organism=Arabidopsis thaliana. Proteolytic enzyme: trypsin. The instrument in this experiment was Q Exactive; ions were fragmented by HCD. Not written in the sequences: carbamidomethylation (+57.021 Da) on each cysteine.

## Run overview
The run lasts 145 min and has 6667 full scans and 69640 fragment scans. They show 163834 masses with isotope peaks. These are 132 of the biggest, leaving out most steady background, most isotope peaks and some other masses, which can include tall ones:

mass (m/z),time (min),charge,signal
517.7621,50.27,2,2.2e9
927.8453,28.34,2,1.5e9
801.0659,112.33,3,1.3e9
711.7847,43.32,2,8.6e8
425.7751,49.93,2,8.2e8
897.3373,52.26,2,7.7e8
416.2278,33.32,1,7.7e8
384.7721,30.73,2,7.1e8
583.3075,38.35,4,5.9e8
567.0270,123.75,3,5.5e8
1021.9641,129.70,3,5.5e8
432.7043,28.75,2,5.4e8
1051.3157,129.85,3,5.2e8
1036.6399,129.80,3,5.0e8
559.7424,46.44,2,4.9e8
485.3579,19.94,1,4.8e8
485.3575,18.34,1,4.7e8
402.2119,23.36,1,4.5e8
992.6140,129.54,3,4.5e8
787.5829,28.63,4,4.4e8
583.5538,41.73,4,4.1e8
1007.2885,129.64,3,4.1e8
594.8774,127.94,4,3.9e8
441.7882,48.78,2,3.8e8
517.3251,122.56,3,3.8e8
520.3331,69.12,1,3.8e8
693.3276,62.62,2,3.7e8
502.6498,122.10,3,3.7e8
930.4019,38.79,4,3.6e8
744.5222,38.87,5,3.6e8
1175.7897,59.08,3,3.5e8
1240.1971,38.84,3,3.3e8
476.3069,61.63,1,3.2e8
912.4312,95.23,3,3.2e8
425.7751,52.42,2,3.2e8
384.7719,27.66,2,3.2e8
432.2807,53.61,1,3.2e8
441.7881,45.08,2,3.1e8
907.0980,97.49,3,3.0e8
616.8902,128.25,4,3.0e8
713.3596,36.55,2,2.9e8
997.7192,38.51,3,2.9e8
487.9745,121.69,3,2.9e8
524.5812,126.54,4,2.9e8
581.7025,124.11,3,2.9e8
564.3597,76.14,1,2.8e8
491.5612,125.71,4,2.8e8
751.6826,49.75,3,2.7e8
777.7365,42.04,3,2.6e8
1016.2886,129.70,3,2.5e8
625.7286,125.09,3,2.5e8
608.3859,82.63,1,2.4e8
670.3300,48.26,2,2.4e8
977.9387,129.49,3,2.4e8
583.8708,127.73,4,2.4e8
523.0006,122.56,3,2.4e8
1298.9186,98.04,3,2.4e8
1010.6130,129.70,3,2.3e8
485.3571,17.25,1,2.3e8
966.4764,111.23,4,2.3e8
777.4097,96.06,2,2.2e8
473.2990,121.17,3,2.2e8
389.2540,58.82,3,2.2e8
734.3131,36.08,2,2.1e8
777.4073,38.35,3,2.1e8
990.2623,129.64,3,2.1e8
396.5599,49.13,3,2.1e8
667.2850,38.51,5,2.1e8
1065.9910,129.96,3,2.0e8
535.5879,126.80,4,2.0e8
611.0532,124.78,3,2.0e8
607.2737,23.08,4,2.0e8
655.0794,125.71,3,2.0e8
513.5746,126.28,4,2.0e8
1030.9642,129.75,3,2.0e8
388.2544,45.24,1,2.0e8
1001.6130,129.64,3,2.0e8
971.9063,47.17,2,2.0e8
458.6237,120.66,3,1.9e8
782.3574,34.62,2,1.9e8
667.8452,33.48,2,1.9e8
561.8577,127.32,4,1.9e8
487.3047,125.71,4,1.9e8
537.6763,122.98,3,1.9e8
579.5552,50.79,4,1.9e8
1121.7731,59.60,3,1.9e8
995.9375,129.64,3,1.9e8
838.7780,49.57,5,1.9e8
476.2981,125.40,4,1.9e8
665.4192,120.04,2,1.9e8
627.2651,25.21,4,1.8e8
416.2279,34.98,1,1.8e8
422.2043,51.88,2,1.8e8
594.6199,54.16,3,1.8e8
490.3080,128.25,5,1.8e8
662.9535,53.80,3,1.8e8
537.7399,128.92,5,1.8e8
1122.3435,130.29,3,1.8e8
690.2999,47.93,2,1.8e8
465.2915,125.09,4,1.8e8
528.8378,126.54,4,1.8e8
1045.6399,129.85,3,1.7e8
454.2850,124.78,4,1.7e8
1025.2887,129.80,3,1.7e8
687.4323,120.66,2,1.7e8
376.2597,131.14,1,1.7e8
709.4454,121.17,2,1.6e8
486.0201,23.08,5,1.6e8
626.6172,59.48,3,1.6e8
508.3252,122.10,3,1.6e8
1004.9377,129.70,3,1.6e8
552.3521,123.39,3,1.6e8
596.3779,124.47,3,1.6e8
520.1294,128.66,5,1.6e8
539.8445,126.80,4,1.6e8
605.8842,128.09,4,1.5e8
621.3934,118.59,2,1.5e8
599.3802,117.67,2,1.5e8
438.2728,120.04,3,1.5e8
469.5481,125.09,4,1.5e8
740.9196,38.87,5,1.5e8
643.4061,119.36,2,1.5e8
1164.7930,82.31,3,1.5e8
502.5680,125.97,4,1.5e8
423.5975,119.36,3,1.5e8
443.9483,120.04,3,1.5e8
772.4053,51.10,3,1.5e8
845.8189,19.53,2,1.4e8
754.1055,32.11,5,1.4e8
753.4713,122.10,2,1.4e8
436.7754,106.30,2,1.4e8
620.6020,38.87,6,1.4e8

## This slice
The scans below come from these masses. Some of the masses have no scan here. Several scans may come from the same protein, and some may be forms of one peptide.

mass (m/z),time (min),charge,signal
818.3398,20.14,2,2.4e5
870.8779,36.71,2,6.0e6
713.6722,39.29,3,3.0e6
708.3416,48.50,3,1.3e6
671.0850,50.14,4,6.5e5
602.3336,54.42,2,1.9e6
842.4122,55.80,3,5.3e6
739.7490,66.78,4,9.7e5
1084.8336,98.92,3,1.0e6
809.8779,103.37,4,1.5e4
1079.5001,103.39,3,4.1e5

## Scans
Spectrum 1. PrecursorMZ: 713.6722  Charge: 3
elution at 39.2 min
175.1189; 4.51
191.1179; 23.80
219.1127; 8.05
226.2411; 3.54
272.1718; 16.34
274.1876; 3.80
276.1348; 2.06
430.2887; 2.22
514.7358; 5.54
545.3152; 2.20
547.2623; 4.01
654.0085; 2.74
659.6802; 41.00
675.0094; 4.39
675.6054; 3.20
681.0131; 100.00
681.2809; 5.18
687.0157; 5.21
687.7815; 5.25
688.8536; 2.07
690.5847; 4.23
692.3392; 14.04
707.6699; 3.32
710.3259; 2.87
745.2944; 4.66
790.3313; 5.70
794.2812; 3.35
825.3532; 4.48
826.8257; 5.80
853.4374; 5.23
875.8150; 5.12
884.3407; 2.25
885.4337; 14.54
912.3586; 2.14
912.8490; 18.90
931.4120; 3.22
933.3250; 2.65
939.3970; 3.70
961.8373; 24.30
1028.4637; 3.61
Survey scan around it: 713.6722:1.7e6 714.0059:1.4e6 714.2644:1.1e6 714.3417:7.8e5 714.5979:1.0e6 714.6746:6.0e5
Fragment annotation:
175.1189 y1
272.1718 y2
681.0131 parent-98^3
692.3392 b13^2
707.6699 parent-18^3
885.4337 b17-98^2
Likeliest peptide: RDELRPVNASTGSAM(+15.99)VS(+79.97)PR, 0.50

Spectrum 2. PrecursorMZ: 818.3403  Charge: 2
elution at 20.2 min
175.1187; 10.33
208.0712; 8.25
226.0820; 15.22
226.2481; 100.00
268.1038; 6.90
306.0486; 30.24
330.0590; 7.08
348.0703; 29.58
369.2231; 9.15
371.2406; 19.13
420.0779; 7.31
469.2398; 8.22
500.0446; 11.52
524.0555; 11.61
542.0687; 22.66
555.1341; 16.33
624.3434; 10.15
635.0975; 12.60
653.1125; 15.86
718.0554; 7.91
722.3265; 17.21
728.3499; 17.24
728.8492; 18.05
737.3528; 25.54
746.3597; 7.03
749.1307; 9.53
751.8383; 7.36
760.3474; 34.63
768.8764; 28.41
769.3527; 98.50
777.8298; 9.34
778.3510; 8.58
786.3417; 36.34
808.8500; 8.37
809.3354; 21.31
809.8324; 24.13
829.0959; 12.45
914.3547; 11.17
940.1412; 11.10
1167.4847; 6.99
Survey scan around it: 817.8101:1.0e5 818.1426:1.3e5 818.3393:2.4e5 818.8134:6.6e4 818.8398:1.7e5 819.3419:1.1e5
Fragment annotation:
175.1187 y1
371.2406 y3
624.3434 y6-98
722.3265 y6
769.3527 parent-98^2
786.3417 parent-64^2
809.3354 parent-18^2
809.8324 parent-17^2
914.3547 b7
1167.4847 b10-98
Likeliest peptide: HSQM(+15.99)NHYPSS(+79.97)PVR, 0.75 or HSQM(+15.99)NHYPS(+79.97)SPVR, 0.15

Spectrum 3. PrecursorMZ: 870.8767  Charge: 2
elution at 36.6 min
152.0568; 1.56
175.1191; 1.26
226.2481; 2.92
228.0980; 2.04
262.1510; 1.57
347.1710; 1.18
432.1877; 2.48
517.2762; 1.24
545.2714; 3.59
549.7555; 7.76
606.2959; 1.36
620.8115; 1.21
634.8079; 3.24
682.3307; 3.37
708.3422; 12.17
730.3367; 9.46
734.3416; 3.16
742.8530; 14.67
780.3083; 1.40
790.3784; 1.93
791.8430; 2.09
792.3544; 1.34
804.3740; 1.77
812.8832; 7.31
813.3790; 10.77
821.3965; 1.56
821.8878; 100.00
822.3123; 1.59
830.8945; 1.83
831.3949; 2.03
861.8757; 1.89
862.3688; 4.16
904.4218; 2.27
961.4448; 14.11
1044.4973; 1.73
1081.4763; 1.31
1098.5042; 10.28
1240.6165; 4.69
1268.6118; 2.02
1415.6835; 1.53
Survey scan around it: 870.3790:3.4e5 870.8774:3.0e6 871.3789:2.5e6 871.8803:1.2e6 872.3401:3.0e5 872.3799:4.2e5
Fragment annotation:
175.1191 y1
228.0980 b3-98
262.1510 y2
432.1877 b5-98
545.2714 b6-98
549.7555 y10^2
606.2959 y11^2
634.8079 y12^2
682.3307 b7-98
708.3422 y13^2
742.8530 y14-98^2
780.3083 b7
790.3784 y7
791.8430 y14^2
821.8878 parent-98^2
861.8757 parent-18^2
862.3688 parent-17^2
904.4218 y8
961.4448 y9
1081.4763 b11-98
1098.5042 y10
1268.6118 y12
1415.6835 y13
Likeliest peptide: SAS(+79.97)FGIHGNNNNSVSR, 0.98

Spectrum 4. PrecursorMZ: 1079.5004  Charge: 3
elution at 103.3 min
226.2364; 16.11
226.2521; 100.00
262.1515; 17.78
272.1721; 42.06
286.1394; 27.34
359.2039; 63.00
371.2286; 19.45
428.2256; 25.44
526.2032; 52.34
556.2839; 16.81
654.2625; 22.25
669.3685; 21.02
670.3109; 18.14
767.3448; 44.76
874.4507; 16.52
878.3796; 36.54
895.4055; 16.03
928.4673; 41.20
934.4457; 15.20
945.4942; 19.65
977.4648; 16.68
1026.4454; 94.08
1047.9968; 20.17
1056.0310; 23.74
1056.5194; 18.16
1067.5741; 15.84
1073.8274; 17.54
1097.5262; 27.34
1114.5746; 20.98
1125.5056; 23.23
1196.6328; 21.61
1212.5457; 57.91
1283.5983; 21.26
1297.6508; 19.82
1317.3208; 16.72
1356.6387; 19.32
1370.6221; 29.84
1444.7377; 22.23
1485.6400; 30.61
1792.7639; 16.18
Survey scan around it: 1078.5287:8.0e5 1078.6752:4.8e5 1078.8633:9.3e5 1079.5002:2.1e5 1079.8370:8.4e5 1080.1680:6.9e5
Fragment annotation:
262.1515 y2
286.1394 b3
359.2039 y3
428.2256 y4-98
526.2032 y4
556.2839 y5-98
654.2625 y5
669.3685 y6-98
767.3448 y6
878.3796 y7-17
895.4055 y7
928.4673 y8-98
977.4648 b18^2
1026.4454 y8
1067.5741 b10
1073.8274 parent-17^3
1097.5262 b21-17^2
1114.5746 y10-98
1125.5056 y9
1212.5457 y10
1283.5983 y11
1297.6508 b12
1370.6221 y12
1444.7377 b13
1485.6400 y13
1792.7639 y16
Likeliest peptide: LGDLKPSNLEETFGSYDSASVMQLQS(+79.97)PSR, 0.98

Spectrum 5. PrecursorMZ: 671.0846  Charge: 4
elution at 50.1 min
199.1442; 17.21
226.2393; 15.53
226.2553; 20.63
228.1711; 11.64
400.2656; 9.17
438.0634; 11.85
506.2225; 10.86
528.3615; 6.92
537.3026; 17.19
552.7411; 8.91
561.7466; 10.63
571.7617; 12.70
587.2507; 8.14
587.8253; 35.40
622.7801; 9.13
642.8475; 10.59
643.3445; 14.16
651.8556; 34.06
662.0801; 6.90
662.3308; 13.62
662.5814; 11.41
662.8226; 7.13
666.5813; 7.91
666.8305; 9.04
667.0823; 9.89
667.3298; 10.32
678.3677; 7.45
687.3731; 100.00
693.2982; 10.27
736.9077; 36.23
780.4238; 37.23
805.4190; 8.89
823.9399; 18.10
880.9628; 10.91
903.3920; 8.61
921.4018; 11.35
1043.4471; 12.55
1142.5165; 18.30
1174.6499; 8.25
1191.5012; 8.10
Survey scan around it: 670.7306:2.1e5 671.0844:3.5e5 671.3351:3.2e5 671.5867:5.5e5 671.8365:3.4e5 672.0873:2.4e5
Fragment annotation:
228.1711 b2
400.2656 y3
528.3615 y4
537.3026 y9^2
552.7411 b10-18^2
561.7466 b10^2
587.8253 y10^2
642.8475 y11-18^2
643.3445 y11-17^2
651.8556 y11^2
666.5813 parent-18^4
666.8305 parent-17^4
667.0823 parent-17^4 iso1
667.3298 parent-17^4 iso2
678.3677 y12-18^2
687.3731 y12^2
693.2982 b6
736.9077 y13^2
780.4238 y14^2
823.9399 y15^2
880.9628 y16^2
903.3920 b8-18
921.4018 b8
1174.6499 y10
1191.5012 b11-18
Likeliest peptide: KVPS(+79.97)SNLDNSSVAQTSSELEKPKR, 0.60 or KVPSS(+79.97)NLDNSSVAQTSSELEKPKR, 0.40

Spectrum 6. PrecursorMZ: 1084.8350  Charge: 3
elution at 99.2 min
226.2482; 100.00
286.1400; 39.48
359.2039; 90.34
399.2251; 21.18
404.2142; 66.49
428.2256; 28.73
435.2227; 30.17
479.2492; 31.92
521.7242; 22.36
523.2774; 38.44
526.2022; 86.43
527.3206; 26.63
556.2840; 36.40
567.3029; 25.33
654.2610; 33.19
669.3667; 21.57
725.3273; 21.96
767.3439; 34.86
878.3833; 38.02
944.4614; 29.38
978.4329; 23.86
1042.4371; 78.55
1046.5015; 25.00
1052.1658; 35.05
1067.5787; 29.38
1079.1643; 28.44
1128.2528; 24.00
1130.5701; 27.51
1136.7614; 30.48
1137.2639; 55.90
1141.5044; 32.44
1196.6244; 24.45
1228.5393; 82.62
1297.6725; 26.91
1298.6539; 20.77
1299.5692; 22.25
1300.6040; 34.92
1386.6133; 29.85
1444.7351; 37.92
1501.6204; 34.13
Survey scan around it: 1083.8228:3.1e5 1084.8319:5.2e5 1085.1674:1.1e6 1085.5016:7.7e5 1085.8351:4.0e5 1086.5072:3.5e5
Against scan 4, the neutral mass is about 16.00 Da heavier. Recurring here: that scan's b3, b10, b12, b13, y3, y4, y5 and y6. Moved by the same mass: scan 4's y8 to 1042.4371, y9 to 1141.5044, y10 to 1228.5393, y12 to 1386.6133, y13 to 1501.6204.
Fragment annotation:
286.1400 b3
359.2039 y3
399.2251 b4
428.2256 y4-98
521.7242 y8^2
526.2022 y4
527.3206 b5
556.2840 y5-98
654.2610 y5
669.3667 y6-98
767.3439 y6
878.3833 y7-17
944.4614 y8-98
1042.4371 y8
1052.1658 parent-98^3
1067.5787 b10
1079.1643 parent-17^3
1130.5701 y10-98
1141.5044 y9
1196.6244 b11
1228.5393 y10
1297.6725 b12
1299.5692 y11
1386.6133 y12
1444.7351 b13
1501.6204 y13
Likeliest peptide: LGDLKPSNLEETFGSYDSASVM(+15.99)QLQS(+79.97)PSR, 0.95

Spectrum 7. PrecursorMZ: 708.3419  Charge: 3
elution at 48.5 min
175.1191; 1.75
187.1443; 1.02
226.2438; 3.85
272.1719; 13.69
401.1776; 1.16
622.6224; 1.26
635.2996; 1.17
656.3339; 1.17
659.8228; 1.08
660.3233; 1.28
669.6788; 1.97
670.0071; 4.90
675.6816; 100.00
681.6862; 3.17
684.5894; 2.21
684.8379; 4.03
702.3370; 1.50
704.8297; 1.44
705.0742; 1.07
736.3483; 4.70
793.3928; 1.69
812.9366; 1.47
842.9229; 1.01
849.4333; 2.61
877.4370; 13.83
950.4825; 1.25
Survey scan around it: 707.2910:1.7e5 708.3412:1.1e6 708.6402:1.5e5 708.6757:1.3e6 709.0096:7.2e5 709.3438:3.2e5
Fragment annotation:
175.1191 y1
272.1719 y2
401.1776 b3
675.6816 parent-98^3
702.3370 parent-18^3
793.3928 b15^2
812.9366 y16-98^2
842.9229 b16^2
877.4370 b17-98^2
Likeliest peptide: RDELRPVNASTGSAMVS(+79.97)PR, 0.90

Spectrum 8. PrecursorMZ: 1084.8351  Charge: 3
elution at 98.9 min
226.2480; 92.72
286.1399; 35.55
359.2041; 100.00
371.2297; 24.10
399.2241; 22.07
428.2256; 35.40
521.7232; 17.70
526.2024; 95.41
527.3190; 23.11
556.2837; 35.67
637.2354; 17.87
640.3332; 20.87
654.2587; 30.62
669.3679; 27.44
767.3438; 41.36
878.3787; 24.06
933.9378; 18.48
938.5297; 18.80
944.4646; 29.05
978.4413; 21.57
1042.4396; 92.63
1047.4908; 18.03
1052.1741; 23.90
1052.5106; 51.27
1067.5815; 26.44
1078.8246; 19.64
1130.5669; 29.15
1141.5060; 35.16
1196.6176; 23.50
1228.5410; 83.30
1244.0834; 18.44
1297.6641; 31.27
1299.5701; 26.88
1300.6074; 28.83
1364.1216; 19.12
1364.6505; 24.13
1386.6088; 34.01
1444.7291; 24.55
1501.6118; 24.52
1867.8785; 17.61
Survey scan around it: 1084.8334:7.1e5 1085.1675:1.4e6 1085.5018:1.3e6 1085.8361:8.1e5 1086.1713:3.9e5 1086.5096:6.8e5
The same precursor as scan 6 and at about the same time. The peaks in common include scan 6's y5, y6, y8, y8^2, y9, y10, y11 and y12.
Fragment annotation:
286.1399 b3
359.2041 y3
371.2297 a4
399.2241 b4
428.2256 y4-98
521.7232 y8^2
526.2024 y4
527.3190 b5
556.2837 y5-98
637.2354 y5-17
640.3332 b12-18^2
654.2587 y5
669.3679 y6-98
767.3438 y6
878.3787 y7-17
933.9378 b17^2
938.5297 b9
944.4646 y8-98
978.4413 y8-64
1042.4396 y8
1047.4908 b20-18^2
1052.1741 parent-98^3
1052.5106 parent-98^3 iso1
1067.5815 b10
1078.8246 parent-18^3
1130.5669 y10-98
1141.5060 y9
1196.6176 b11
1228.5410 y10
1297.6641 b12
1299.5701 y11
1386.6088 y12
1444.7291 b13
Likeliest peptide: LGDLKPSNLEETFGSYDSASVM(+15.99)QLQS(+79.97)PSR, 0.95 or LGDLKPSNLEETFGSYDSASVM(+15.99)QLQSPS(+79.97)R, 0.05

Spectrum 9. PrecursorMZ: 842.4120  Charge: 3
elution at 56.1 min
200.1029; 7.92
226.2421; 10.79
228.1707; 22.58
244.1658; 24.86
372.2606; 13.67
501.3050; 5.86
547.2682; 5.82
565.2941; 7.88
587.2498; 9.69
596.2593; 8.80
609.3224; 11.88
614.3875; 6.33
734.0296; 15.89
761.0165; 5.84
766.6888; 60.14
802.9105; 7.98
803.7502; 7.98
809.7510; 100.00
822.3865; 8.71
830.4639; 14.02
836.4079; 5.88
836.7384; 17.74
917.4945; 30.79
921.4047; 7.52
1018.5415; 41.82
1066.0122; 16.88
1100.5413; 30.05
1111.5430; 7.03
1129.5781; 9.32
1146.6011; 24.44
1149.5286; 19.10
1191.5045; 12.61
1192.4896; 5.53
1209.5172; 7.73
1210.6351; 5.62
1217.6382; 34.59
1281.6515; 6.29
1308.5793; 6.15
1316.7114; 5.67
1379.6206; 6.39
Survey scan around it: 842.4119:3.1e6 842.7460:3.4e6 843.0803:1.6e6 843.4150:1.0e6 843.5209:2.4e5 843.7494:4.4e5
Fragment annotation:
200.1029 int. AQ
228.1707 b2
244.1658 y2
372.2606 y3
501.3050 y4
565.2941 y10-17^2
596.2593 b11-18^2
609.3224 y11^2
614.3875 y5
766.6888 y21^3
802.9105 y15^2
809.7510 parent-98^3
830.4639 y7
836.4079 parent-18^3
836.7384 parent-17^3
917.4945 y8
921.4047 b8
1018.5415 y9
1100.5413 y21-98^2
1111.5430 b11-98
1129.5781 y10-17
1146.6011 y10
1149.5286 y21^2
1191.5045 b11-18
1192.4896 b11-17
1209.5172 b11
1217.6382 y11
1281.6515 b13-98
1308.5793 b12
1316.7114 y12
1379.6206 b13
Likeliest peptide: KVPSS(+79.97)NLDNSSVAQTSSELEKPK, 0.60 or KVPS(+79.97)SNLDNSSVAQTSSELEKPK, 0.35

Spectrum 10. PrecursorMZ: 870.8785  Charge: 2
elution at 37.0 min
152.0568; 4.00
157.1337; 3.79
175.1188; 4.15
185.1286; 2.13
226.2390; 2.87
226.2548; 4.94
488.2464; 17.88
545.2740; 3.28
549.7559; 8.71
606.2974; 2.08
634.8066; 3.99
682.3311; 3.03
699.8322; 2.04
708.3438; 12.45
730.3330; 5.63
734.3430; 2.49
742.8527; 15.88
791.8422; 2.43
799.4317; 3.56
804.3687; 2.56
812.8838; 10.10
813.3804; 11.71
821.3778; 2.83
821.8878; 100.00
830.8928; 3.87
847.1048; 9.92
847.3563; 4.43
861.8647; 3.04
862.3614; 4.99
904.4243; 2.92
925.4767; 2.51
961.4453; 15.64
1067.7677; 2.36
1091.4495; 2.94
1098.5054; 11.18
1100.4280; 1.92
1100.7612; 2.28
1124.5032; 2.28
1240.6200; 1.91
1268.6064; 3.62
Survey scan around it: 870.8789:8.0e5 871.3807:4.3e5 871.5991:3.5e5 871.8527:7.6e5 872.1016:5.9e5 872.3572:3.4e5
The same precursor as scan 3 and at about the same time. Shared peaks include scan 3's y9, y10, y10^2, y11^2, y12, y12^2, y13^2 and y14^2.
Fragment annotation:
175.1188 y1
545.2740 b6-98
549.7559 y10^2
606.2974 y11^2
634.8066 y12^2
682.3311 b7-98
699.8322 y13-17^2
708.3438 y13^2
742.8527 y14-98^2
791.8422 y14^2
821.8878 parent-98^2
861.8647 parent-18^2
862.3614 parent-17^2
904.4243 y8
961.4453 y9
1098.5054 y10
1268.6064 y12
Likeliest peptide: SAS(+79.97)FGIHGNNNNSVSR, 0.95

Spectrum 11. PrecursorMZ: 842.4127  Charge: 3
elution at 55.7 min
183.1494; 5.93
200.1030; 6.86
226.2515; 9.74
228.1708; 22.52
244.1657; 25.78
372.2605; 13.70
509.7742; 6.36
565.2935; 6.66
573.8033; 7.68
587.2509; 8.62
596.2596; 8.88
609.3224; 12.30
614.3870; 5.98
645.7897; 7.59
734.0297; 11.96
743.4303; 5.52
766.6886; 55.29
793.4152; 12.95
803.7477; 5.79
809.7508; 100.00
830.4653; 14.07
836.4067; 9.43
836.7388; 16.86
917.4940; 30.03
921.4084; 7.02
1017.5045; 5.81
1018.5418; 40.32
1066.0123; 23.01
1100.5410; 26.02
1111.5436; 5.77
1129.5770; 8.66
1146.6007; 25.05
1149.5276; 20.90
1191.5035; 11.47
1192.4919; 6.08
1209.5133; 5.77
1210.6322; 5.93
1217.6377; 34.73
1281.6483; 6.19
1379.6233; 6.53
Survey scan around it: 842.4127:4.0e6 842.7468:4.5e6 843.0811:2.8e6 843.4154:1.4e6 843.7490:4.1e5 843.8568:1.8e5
Fragment annotation:
200.1030 int. AQ
228.1708 b2
244.1657 y2
372.2605 y3
509.7742 y9^2
565.2935 y10-17^2
573.8033 y10^2
596.2596 b11-18^2
609.3224 y11^2
614.3870 y5
645.7897 b12-18^2
743.4303 y6
766.6886 y21^3
809.7508 parent-98^3
830.4653 y7
836.4067 parent-18^3
836.7388 parent-17^3
917.4940 y8
921.4084 b8
1017.5045 y19^2
1018.5418 y9
1100.5410 y21-98^2
1111.5436 b11-98
1129.5770 y10-17
1146.6007 y10
1149.5276 y21^2
1191.5035 b11-18
1192.4919 b11-17
1209.5133 b11
1217.6377 y11
1281.6483 b13-98
1379.6233 b13
Likeliest peptide: KVPS(+79.97)SNLDNSSVAQTSSELEKPK, 0.75 or KVPSS(+79.97)NLDNSSVAQTSSELEKPK, 0.20

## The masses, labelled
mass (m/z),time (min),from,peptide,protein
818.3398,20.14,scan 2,HSQM(+15.99)NHYPSS(+79.97)PVR (site uncertain),At2g40140
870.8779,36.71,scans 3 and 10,SAS(+79.97)FGIHGNNNNSVSR,At2g40140
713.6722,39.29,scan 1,RDELRPVNASTGSAM(+15.99)VS(+79.97)PR (uncertain),"At2g40140, if the peptide is right"
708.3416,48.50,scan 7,RDELRPVNASTGSAMVS(+79.97)PR,At2g40140
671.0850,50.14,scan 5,KVPS(+79.97)SNLDNSSVAQTSSELEKPKR (site uncertain),IQD30
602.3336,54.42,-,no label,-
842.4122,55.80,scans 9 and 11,KVPS(+79.97)SNLDNSSVAQTSSELEKPK (site uncertain),IQD30
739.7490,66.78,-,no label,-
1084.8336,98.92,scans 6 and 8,LGDLKPSNLEETFGSYDSASVM(+15.99)QLQS(+79.97)PSR,At2g40140
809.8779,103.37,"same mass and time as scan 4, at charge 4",LGDLKPSNLEETFGSYDSASVMQLQS(+79.97)PSR,At2g40140
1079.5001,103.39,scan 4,LGDLKPSNLEETFGSYDSASVMQLQS(+79.97)PSR,At2g40140

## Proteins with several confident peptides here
- Scans 2, 3, 4, 6, 7, 8 and 10: 4 peptides of Zinc finger CCCH domain-containing protein 29 (At2g40140, Q9XEE6). These scans cover residues 312-330, 413-454 and 520-535 of its 597 residues. Scan 1 may belong here too.
- Scans 5, 9 and 11: 2 peptides of Protein IQ-DOMAIN 30 (IQD30, Q501D2). These scans cover residues 289-312 of its 572 residues.